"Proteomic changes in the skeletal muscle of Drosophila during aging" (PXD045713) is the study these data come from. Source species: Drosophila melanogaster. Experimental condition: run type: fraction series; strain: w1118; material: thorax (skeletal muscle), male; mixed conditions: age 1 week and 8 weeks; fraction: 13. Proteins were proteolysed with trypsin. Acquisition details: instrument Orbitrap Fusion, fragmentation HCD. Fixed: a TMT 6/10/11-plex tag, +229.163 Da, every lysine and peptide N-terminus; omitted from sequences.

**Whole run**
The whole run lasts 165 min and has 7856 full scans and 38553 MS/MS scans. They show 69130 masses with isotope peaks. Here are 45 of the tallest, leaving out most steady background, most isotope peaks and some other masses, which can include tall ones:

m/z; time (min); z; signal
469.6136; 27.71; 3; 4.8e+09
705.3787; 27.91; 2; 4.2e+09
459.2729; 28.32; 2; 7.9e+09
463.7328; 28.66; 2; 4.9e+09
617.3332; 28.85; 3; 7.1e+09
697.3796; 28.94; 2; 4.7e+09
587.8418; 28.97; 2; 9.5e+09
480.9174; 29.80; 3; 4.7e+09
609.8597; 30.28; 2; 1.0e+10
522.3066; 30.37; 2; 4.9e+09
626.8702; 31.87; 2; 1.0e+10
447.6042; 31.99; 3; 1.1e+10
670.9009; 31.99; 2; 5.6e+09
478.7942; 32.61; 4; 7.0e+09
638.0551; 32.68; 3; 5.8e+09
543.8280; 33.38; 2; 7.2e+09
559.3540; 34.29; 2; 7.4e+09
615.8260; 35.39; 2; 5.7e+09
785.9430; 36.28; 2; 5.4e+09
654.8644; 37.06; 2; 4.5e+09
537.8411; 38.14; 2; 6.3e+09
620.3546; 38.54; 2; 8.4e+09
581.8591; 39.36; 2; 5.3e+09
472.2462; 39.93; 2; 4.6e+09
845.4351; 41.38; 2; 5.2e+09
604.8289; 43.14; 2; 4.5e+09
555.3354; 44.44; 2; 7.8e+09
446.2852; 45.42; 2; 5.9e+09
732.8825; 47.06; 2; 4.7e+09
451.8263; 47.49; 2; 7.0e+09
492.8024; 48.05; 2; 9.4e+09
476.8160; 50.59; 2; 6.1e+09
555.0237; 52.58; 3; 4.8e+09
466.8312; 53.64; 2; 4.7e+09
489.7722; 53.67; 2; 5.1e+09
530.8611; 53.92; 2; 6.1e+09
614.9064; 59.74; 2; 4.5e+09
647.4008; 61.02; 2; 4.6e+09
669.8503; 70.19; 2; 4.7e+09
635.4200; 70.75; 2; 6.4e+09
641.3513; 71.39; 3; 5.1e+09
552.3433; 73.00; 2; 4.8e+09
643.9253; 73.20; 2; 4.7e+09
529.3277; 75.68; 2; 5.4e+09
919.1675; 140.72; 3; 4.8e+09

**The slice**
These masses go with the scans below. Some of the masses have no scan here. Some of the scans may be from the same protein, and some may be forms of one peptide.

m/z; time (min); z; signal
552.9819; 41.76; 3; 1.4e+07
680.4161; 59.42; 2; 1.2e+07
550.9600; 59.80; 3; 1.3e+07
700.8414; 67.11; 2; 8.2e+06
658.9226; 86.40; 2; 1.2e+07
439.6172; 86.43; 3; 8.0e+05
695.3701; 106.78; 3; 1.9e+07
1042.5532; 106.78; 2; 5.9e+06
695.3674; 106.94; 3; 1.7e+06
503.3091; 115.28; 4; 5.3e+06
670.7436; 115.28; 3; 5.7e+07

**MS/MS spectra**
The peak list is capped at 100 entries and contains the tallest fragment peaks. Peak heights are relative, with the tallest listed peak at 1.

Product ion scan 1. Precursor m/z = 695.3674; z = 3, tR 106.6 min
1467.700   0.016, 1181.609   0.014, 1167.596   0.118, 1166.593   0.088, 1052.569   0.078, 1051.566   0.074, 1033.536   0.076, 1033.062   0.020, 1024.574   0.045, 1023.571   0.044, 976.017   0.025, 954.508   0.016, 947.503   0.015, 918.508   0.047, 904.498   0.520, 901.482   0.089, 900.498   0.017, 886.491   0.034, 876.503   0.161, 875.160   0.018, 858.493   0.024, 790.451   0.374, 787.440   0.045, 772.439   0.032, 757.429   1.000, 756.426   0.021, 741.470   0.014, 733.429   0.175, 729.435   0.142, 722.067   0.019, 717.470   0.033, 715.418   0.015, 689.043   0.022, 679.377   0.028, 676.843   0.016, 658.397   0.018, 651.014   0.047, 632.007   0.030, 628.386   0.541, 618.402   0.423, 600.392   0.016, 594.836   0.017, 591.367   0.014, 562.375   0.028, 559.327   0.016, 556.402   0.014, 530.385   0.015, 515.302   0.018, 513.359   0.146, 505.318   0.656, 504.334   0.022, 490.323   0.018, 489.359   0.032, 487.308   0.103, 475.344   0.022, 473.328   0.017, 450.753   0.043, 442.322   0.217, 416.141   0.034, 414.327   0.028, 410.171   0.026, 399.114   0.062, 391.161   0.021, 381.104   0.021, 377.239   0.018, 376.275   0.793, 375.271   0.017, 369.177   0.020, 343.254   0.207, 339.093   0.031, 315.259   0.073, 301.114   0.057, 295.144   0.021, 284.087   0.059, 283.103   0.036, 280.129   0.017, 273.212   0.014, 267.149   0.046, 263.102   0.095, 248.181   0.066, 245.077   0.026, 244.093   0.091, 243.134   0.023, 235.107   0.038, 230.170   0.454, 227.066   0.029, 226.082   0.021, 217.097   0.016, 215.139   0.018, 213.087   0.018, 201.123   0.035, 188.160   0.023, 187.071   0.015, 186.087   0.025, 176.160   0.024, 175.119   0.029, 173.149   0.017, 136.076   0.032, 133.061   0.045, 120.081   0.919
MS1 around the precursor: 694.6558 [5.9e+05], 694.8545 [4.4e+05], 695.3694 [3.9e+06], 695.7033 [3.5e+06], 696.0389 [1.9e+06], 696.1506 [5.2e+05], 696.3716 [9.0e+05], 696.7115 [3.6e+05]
Assignments: 376.275 is y1 +K, 505.318 is y2 +E, 618.402 is y3 +L, 733.429 is y4 +D, 790.451 is y5 +G, 918.508 is y6 +Q, 1033.536 is y7 +D, 343.254 is b1 +L, 442.322 is b2 +V, 513.359 is b3 +A, 628.386 is b4 +D, 757.429 is b5 +E, 904.498 is b6 +F, 1051.566 is b7 +F, 1166.593 is b8 +D, 487.308 is y2-H2O, 600.392 is y3-H2O, 715.418 is y4-H2O, 772.439 is y5-H2O, 900.498 is y6-H2O, 901.482 is y6-NH3, 450.753 is y6-H2O(2+), 886.491 is b6-H2O, 315.259 is a1, 414.327 is a2, 729.435 is a5, 876.503 is a6, 1023.571 is a7, 186.087 is QG internal, 187.071 is AD internal, 215.139 is LE-CO internal, 227.066 is DE-H2O internal, 235.107 is FD-CO internal, 243.134 is LE internal, 244.093 is DQ internal, 245.077 is DE internal, 263.102 is FD internal, 267.149 is FF-CO internal, 295.144 is FF internal, 301.114 is DQG internal, 391.161 is FDQ internal, 410.171 is FFD internal, 416.141 is DQGD internal, 120.081 is imm(F), 230.170 is tag ion, 1024.574 is a7 M+1, 1052.569 is b7 M+1, 1167.596 is b8 M+1
Candidates, best first:
1. LVADEFFDQGDLEK: very high
Protein: cGMP-specific 3',5'-cyclic phosphodiesterase (Pde6, Q9VFI9)

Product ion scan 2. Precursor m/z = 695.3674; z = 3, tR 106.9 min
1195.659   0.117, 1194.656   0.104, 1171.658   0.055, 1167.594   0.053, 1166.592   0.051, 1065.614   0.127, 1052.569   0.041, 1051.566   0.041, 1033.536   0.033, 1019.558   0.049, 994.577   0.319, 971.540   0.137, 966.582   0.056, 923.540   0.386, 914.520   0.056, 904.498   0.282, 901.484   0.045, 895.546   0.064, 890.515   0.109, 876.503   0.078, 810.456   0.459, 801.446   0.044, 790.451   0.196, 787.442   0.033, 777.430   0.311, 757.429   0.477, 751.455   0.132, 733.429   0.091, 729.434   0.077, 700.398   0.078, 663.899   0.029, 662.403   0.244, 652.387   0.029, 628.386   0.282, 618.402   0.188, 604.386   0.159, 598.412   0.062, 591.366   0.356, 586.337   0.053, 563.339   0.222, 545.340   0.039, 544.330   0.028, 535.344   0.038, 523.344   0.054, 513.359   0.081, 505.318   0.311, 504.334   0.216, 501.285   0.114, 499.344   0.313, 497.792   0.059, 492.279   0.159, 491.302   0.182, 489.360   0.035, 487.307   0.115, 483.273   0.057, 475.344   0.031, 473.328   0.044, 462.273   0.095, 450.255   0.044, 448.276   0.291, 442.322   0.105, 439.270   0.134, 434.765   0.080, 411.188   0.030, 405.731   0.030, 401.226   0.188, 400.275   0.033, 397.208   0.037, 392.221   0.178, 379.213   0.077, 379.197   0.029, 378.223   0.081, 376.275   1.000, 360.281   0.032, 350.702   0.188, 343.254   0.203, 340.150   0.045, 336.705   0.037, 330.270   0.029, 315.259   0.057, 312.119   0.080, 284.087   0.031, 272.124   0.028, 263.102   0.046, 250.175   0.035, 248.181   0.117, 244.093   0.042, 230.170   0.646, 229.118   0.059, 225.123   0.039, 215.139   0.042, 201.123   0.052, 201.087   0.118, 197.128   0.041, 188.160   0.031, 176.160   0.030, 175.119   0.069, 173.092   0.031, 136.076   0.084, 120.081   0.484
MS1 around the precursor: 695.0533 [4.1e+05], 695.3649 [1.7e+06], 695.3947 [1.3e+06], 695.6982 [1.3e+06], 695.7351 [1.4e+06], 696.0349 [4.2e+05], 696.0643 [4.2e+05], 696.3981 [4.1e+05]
The same precursor as scan 1 and at about the same time. The peaks in common include scan 1's b7, b8, y1, y2, y3, y4, y5 and y7.
Assignments: 376.275 is y1 +K, 505.318 is y2 +E, 618.402 is y3 +L, 733.429 is y4 +D, 790.451 is y5 +G, 1033.536 is y7 +DQ, 343.254 is b1 +L, 442.322 is b2 +V, 513.359 is b3 +A, 628.386 is b4 +D, 757.429 is b5 +E, 904.498 is b6 +F, 1051.566 is b7 +F, 1166.592 is b8 +D, 487.307 is y2-H2O, 901.484 is y6-NH3, 315.259 is a1, 729.434 is a5, 876.503 is a6, 120.081 is imm(F), 230.170 is tag ion, 1052.569 is b7 M+1, 1167.594 is b8 M+1
Candidates, best first:
1. LVADEFFDQGDLEK: very high
Protein: cGMP-specific 3',5'-cyclic phosphodiesterase (Pde6, Q9VFI9)

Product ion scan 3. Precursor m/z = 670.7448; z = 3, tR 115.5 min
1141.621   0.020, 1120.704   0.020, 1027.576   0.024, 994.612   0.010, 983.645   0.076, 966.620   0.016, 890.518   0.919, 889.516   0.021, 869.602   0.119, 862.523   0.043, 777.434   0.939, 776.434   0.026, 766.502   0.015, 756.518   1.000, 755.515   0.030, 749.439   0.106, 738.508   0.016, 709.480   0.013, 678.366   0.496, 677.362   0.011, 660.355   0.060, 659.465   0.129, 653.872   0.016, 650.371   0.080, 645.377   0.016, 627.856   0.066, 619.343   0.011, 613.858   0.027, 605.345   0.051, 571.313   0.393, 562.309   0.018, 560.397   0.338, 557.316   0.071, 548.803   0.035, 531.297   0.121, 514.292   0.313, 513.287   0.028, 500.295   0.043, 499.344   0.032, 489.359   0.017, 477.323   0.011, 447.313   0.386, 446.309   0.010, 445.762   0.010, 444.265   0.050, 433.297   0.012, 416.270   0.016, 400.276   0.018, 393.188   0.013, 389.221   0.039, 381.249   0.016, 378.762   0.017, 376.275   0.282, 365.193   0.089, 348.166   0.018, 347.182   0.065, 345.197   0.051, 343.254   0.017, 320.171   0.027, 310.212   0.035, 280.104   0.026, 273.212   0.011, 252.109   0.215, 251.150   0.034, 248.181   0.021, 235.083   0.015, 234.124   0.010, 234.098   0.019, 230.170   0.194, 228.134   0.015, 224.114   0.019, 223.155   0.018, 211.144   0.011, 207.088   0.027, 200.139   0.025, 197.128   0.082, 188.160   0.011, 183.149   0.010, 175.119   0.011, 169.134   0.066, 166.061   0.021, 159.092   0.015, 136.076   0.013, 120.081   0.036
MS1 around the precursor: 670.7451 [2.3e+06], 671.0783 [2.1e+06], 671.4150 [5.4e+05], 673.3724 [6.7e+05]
Assignments: 376.275 is y1 +K, 447.313 is y2 +A, 560.397 is y3 +I, 659.465 is y4 +V, 756.518 is y5 +P, 378.762 is y5(2+), 869.602 is y6 +L, 983.645 is y7 +N, 1120.704 is y8 +H, 345.197 is b1 +D, 444.265 is b2 +V, 531.297 is b3 +S, 678.366 is b4 +F, 777.434 is b5 +V, 890.518 is b6 +I, 1027.576 is b7 +H, 514.292 is b7(2+), 1141.621 is b8 +N, 571.313 is b8(2+), 627.856 is b9(2+) +L, 966.620 is y7-NH3, 513.287 is b3-H2O, 660.355 is b4-H2O, 562.309 is b8-H2O(2+), 619.343 is b9-NH3(2+), 416.270 is a2, 650.371 is a4, 749.439 is a5, 862.523 is a6, 169.134 is PV-CO internal, 183.149 is LP-CO internal, 197.128 is PV internal, 200.139 is NL-CO internal, 211.144 is LP internal, 223.155 is IH-CO internal, 224.114 is HN-CO internal, 228.134 is NL internal, 251.150 is IH internal, 252.109 is HN internal, 310.212 is LPV internal, 365.193 is IHN internal, 381.249 is PVIA internal, 120.081 is imm(F), 230.170 is tag ion
Candidates, best first:
1. DVSFVIHNLPVIAK: very high
Protein: Inactive selenide, water dikinase-like protein (Sps1, O18373)

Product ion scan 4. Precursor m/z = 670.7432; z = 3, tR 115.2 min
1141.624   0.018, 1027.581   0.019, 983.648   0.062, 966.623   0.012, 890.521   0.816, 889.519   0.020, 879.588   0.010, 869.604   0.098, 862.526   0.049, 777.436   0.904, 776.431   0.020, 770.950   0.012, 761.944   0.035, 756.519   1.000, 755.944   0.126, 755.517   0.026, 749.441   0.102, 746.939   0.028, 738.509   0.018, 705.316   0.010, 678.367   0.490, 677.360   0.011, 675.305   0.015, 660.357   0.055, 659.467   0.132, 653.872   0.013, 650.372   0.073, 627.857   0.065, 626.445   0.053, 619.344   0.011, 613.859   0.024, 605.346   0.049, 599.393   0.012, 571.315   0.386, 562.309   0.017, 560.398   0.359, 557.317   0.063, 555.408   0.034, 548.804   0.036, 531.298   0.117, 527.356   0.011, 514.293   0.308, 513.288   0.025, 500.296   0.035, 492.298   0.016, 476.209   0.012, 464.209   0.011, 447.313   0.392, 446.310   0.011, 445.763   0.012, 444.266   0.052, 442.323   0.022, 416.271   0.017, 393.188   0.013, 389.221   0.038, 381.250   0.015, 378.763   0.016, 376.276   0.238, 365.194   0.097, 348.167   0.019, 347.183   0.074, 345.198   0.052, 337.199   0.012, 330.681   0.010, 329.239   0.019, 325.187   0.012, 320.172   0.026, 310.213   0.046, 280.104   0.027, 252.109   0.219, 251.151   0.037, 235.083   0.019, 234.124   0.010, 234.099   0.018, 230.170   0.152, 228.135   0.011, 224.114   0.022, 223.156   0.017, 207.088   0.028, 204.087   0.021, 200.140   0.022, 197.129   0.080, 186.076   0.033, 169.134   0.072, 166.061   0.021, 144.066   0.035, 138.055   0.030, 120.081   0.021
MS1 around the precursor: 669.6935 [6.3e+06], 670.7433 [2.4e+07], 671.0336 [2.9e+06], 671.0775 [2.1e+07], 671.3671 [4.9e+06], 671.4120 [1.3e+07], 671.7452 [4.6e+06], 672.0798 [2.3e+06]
The same precursor as scan 3 and at about the same time. Shared peaks include that scan's y1, y2, y3, y4, y5, y5(2+), y6 and y7.
Assignments: 376.276 is y1 +K, 447.313 is y2 +A, 560.398 is y3 +I, 659.467 is y4 +V, 756.519 is y5 +P, 378.763 is y5(2+), 869.604 is y6 +L, 983.648 is y7 +N, 345.198 is b1 +D, 444.266 is b2 +V, 531.298 is b3 +S, 678.367 is b4 +F, 777.436 is b5 +V, 890.521 is b6 +I, 1027.581 is b7 +H, 514.293 is b7(2+), 1141.624 is b8 +N, 571.315 is b8(2+), 627.857 is b9(2+) +L, 966.623 is y7-NH3, 513.288 is b3-H2O, 660.357 is b4-H2O, 562.309 is b8-H2O(2+), 619.344 is b9-NH3(2+), 416.271 is a2, 650.372 is a4, 749.441 is a5, 862.526 is a6, 169.134 is PV-CO internal, 197.129 is PV internal, 200.140 is NL-CO internal, 223.156 is IH-CO internal, 224.114 is HN-CO internal, 228.135 is NL internal, 251.151 is IH internal, 252.109 is HN internal, 310.213 is LPV internal, 325.187 is NLP internal, 365.194 is IHN internal, 381.250 is PVIA internal, 120.081 is imm(F), 230.170 is tag ion
Candidates, best first:
1. DVSFVIHNLPVIAK: very high
Protein: Inactive selenide, water dikinase-like protein (Sps1, O18373)

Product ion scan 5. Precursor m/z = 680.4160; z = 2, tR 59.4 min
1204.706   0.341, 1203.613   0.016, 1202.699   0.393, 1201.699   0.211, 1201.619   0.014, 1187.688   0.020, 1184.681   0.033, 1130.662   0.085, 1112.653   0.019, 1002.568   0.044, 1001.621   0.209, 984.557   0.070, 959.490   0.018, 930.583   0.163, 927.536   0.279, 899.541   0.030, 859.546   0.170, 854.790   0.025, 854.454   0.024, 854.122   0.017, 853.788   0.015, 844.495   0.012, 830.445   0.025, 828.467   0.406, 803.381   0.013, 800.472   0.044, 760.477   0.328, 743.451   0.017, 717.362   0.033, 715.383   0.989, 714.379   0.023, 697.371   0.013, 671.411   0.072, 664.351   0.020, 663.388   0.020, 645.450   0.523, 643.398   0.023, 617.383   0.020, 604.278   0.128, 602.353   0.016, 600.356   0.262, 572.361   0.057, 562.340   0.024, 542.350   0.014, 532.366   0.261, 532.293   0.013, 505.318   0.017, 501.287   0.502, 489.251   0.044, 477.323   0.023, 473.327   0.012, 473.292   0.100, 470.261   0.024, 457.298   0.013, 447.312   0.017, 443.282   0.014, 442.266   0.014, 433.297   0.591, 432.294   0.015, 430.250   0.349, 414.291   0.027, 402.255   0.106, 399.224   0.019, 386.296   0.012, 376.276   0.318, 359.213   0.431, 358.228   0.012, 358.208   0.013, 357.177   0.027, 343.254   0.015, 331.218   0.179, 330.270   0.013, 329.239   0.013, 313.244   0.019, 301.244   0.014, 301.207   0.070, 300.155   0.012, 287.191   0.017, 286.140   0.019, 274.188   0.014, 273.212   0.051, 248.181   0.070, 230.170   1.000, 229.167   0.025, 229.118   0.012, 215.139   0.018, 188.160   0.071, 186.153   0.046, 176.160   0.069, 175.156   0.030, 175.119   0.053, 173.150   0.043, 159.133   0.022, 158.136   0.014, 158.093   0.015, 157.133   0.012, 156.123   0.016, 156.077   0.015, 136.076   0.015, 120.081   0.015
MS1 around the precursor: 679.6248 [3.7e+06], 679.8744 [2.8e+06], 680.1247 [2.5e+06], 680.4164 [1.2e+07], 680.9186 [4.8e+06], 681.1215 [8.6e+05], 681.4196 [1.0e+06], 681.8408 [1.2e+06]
Assignments: 376.276 is y1 +K, 433.297 is y2 +G, 532.366 is y3 +V, 645.450 is y4 +L, 760.477 is y5 +D, 859.546 is y6 +V, 930.583 is y7 +A, 1001.621 is y8 +A, 359.213 is b1 +E, 430.250 is b2 +A, 501.287 is b3 +A, 600.356 is b4 +V, 715.383 is b5 +D, 828.467 is b6 +L, 927.536 is b7 +V, 984.557 is b8 +G, 743.451 is y5-NH3, 697.371 is b5-H2O, 331.218 is a1, 402.255 is a2, 473.292 is a3, 572.361 is a4, 800.472 is a6, 899.541 is a7, 671.411 is prec-H2O(2+), 229.118 is DL internal, 286.140 is AVD internal, 357.177 is AAVD internal, 399.224 is AVDL internal, 230.170 is tag ion
Candidates, best first:
1. EAAVDLVGK: very high
Protein: Nipped-B protein (Nipped-B, Q7PLI2)

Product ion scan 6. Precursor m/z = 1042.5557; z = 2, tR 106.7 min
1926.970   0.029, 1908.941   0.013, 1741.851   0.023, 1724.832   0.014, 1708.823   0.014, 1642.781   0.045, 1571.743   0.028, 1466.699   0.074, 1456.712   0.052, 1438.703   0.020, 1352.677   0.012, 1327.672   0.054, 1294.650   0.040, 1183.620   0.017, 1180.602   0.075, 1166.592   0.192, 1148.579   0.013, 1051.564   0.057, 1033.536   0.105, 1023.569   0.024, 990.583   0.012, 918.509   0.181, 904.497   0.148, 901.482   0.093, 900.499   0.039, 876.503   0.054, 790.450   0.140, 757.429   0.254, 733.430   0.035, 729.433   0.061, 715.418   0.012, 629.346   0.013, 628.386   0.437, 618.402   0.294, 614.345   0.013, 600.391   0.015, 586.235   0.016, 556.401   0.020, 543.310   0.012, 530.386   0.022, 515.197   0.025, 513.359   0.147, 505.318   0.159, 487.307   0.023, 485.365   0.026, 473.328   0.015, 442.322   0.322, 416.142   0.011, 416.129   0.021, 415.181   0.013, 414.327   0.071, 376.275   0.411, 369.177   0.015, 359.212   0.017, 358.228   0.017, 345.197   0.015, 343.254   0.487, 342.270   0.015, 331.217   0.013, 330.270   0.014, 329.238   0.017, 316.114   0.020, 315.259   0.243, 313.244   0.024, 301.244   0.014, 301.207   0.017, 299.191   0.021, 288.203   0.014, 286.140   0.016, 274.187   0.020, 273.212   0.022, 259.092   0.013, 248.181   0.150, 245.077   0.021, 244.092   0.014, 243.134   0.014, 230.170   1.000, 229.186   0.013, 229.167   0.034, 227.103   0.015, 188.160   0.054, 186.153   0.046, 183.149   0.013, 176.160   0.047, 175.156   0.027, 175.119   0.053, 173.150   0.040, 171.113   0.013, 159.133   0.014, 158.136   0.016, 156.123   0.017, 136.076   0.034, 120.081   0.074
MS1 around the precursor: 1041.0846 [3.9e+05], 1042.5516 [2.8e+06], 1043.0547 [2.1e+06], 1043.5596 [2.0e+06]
Same neutral mass as scan 1, at another charge and at about the same time. Shared peaks include scan 1's b8, y1, y2, y3, y4, y5, y6 and y7.
Assignments: 376.275 is y1 +K, 505.318 is y2 +E, 618.402 is y3 +L, 733.430 is y4 +D, 790.450 is y5 +G, 918.509 is y6 +Q, 1033.536 is y7 +D, 1180.602 is y8 +F, 1327.672 is y9 +F, 1456.712 is y10 +E, 1571.743 is y11 +D, 1642.781 is y12 +A, 1741.851 is y13 +V, 343.254 is b1 +L, 442.322 is b2 +V, 513.359 is b3 +A, 628.386 is b4 +D, 757.429 is b5 +E, 904.497 is b6 +F, 1051.564 is b7 +F, 1166.592 is b8 +D, 1294.650 is b9 +Q, 1466.699 is b11 +GD, 1708.823 is b13 +LE, 487.307 is y2-H2O, 600.391 is y3-H2O, 715.418 is y4-H2O, 900.499 is y6-H2O, 901.482 is y6-NH3, 1438.703 is y10-H2O, 1724.832 is y13-NH3, 1148.579 is b8-H2O, 315.259 is a1, 414.327 is a2, 485.365 is a3, 729.433 is a5, 876.503 is a6, 1023.569 is a7, 171.113 is VA internal, 243.134 is LE internal, 244.092 is DQ internal, 245.077 is DE internal, 286.140 is VAD internal, 316.114 is ADE internal, 415.181 is VADE internal, 416.142 is DQGD internal, 120.081 is imm(F), 230.170 is tag ion
Candidates, best first:
1. LVADEFFDQGDLEK: very high
Protein: cGMP-specific 3',5'-cyclic phosphodiesterase (Pde6, Q9VFI9)

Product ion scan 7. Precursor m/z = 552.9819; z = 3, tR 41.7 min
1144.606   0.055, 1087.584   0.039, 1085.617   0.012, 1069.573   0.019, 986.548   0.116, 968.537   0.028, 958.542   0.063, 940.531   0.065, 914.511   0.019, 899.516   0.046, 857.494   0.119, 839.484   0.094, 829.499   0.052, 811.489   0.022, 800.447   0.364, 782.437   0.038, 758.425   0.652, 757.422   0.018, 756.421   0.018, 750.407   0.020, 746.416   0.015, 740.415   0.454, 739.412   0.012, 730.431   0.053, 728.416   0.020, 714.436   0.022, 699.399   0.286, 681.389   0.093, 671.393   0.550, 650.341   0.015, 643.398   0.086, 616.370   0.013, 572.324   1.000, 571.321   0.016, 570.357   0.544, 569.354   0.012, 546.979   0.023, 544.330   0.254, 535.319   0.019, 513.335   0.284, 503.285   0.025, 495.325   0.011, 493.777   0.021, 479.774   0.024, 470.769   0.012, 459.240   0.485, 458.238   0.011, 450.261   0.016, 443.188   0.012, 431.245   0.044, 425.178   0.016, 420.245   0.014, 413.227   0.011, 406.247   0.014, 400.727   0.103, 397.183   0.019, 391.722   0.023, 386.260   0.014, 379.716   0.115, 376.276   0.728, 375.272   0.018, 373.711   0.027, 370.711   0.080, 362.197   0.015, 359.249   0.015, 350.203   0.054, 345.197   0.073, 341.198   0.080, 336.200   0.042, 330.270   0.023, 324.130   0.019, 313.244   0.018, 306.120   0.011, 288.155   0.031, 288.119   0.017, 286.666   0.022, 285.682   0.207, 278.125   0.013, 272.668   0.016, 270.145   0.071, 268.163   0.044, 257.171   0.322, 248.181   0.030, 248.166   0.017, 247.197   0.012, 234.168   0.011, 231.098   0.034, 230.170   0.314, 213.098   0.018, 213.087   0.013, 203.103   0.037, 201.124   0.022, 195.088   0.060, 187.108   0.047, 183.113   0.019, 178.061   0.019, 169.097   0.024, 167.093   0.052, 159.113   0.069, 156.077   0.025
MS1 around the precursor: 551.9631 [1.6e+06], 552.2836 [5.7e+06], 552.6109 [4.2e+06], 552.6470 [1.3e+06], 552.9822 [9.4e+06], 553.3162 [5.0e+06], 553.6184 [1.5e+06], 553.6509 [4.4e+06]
Assignments: 376.276 is y1 +K, 513.335 is y2 +H, 257.171 is y2(2+), 570.357 is y3 +G, 285.682 is y3(2+), 699.399 is y4 +E, 350.203 is y4(2+), 800.447 is y5 +T, 400.727 is y5(2+), 899.516 is y6 +V, 450.261 is y6(2+), 986.548 is y7 +S, 493.777 is y7(2+), 1085.617 is y8 +V, 345.197 is b1 +D, 459.240 is b2 +N, 572.324 is b3 +L, 671.393 is b4 +V, 758.425 is b5 +S, 857.494 is b6 +V, 958.542 is b7 +T, 1087.584 is b8 +E, 1144.606 is b9 +G, 359.249 is y1-NH3, 495.325 is y2-H2O, 681.389 is y4-H2O, 341.198 is y4-H2O(2+), 782.437 is y5-H2O, 391.722 is y5-H2O(2+), 968.537 is y7-H2O, 740.415 is b5-H2O, 839.484 is b6-H2O, 940.531 is b7-H2O, 1069.573 is b8-H2O, 431.245 is a2, 544.330 is a3, 643.398 is a4, 730.431 is a5, 829.499 is a6, 546.979 is prec-H2O(3+), 159.113 is VS-CO internal, 167.093 is GH-CO internal, 169.097 is VS-H2O internal, 183.113 is VT-H2O internal, 187.108 is VS internal, 195.088 is GH internal, 201.124 is VT internal, 203.103 is TE-CO internal, 213.087 is TE-H2O internal, 231.098 is TE internal, 270.145 is SVT-H2O internal, 288.119 is TEG internal, 288.155 is SVT internal, 306.120 is EGH-H2O internal, 324.130 is EGH internal, 425.178 is TEGH internal, 230.170 is tag ion
Candidates, best first:
1. DNLVSVTEGHK: very high
Protein: Electrogenic aspartate/glutamate antiporter Aralar, mitochondrial (Aralar, Q9VA73)

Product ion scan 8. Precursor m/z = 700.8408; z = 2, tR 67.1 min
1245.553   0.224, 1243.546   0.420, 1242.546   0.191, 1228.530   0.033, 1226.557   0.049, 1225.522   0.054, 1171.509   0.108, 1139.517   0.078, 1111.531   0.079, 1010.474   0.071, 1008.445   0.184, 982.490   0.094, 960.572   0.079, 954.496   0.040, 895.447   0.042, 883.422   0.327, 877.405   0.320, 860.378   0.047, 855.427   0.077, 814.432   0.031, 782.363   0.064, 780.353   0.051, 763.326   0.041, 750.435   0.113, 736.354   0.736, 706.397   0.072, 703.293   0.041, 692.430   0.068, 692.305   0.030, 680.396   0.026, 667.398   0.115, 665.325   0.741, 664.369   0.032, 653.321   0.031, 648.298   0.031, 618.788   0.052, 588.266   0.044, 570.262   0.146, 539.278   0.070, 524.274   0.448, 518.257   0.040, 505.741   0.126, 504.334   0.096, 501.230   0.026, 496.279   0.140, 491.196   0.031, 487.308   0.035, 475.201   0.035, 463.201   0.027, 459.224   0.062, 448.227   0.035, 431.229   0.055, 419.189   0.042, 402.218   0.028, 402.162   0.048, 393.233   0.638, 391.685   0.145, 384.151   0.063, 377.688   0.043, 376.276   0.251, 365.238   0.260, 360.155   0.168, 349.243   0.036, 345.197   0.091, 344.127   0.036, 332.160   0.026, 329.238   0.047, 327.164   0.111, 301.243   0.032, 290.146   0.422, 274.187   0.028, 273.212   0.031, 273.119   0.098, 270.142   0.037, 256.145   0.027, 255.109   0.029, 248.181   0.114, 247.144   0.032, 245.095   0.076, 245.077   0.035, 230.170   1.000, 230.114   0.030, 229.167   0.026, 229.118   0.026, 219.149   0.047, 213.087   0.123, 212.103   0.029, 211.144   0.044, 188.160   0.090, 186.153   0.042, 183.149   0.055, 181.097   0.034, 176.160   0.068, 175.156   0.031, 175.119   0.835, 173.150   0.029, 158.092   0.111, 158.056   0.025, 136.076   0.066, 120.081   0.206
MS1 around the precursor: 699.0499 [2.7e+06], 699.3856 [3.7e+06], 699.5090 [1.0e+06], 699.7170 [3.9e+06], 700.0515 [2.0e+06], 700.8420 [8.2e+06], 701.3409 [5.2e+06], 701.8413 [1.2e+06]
Assignments: 175.119 is y1 +R, 290.146 is y2 +D, 419.189 is y3 +E, 518.257 is y4 +V, 665.325 is y5 +F, 780.353 is y6 +D, 877.405 is y7 +P, 1008.445 is y8 +M, 393.233 is b1 +Y, 524.274 is b2 +M, 736.354 is b4 +PD, 883.422 is b5 +F, 982.490 is b6 +V, 1111.531 is b7 +E, 1226.557 is b8 +D, 158.092 is y1-NH3, 273.119 is y2-NH3, 402.162 is y3-NH3, 501.230 is y4-NH3, 648.298 is y5-NH3, 763.326 is y6-NH3, 860.378 is y7-NH3, 365.238 is a1, 496.279 is a2, 855.427 is a5, 954.496 is a6, 213.087 is PD internal, 219.149 is FV-CO internal, 229.118 is VE internal, 245.077 is ED internal, 247.144 is FV internal, 344.127 is MPD internal, 360.155 is PDF internal, 459.224 is PDFV internal, 491.196 is MPDF internal, 588.266 is PDFVE internal, 703.293 is PDFVED internal, 120.081 is imm(F), 136.076 is imm(Y), 230.170 is tag ion
Candidates, best first:
1. YMPDFVEDR: very high
Protein: Interferon-related developmental regulator 1 (Ifrd1, Q9VQI5)

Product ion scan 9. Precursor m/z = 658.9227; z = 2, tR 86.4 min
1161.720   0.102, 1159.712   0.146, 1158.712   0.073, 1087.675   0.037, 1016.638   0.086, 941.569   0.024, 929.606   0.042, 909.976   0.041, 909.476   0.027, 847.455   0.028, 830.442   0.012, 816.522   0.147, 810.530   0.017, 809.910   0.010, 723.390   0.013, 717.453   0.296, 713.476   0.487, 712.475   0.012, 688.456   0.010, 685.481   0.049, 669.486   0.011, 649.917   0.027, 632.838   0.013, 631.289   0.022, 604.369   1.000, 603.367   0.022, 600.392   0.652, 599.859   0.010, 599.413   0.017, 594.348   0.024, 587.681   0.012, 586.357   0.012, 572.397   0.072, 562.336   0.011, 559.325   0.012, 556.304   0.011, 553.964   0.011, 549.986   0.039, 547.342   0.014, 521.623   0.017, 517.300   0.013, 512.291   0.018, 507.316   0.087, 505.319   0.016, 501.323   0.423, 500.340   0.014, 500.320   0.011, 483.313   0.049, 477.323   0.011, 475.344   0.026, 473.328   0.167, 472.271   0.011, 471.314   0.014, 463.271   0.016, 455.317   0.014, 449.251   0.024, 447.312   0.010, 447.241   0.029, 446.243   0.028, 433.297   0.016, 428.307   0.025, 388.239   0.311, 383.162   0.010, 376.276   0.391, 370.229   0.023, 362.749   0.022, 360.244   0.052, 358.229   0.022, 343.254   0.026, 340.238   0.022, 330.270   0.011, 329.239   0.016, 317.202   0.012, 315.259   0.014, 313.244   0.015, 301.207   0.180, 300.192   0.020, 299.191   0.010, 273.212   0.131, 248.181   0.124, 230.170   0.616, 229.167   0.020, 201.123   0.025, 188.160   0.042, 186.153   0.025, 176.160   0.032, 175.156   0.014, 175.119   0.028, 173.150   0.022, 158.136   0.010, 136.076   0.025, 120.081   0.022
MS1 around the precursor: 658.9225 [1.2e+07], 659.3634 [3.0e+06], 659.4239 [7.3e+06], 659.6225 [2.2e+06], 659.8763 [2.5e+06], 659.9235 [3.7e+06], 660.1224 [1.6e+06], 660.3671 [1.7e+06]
Assignments: 376.276 is y1 +K, 507.316 is y2 +M, 604.369 is y3 +P, 717.453 is y4 +L, 816.522 is y5 +V, 929.606 is y6 +I, 1016.638 is y7 +S, 301.207 is b1 +A, 388.239 is b2 +S, 501.323 is b3 +I, 600.392 is b4 +V, 713.476 is b5 +L, 810.530 is b6 +P, 941.569 is b7 +M, 586.357 is y3-H2O, 370.229 is b2-H2O, 483.313 is b3-H2O, 273.212 is a1, 360.244 is a2, 473.328 is a3, 572.397 is a4, 685.481 is a5, 649.917 is prec-H2O(2+), 201.123 is SI internal, 300.192 is SIV internal, 230.170 is tag ion
Candidates, best first:
1. ASIVLPMK: very high
Protein: Protein odr-4 homolog (CG10616, Q9VTX8)

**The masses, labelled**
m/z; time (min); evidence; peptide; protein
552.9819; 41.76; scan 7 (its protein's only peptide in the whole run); DNLVSVTEGHK; Aralar (rests on one peptide)
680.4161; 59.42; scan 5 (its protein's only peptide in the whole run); EAAVDLVGK; Nipped-B (rests on one peptide)
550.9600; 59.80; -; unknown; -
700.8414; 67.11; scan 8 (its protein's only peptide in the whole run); YMPDFVEDR; Ifrd1 (rests on one peptide)
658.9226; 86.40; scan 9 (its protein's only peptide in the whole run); ASIVLPMK; CG10616 (rests on one peptide)
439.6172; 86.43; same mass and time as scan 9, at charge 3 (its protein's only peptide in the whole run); ASIVLPMK; CG10616 (rests on one peptide)
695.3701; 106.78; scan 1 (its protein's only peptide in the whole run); LVADEFFDQGDLEK; Pde6 (rests on one peptide)
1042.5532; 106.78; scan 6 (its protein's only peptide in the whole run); LVADEFFDQGDLEK; Pde6 (rests on one peptide)
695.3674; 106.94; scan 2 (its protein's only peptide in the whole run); LVADEFFDQGDLEK; Pde6 (rests on one peptide)
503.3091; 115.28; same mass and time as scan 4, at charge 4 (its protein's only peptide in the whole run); DVSFVIHNLPVIAK; Sps1 (rests on one peptide)
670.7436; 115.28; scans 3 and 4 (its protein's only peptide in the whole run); DVSFVIHNLPVIAK; Sps1 (rests on one peptide)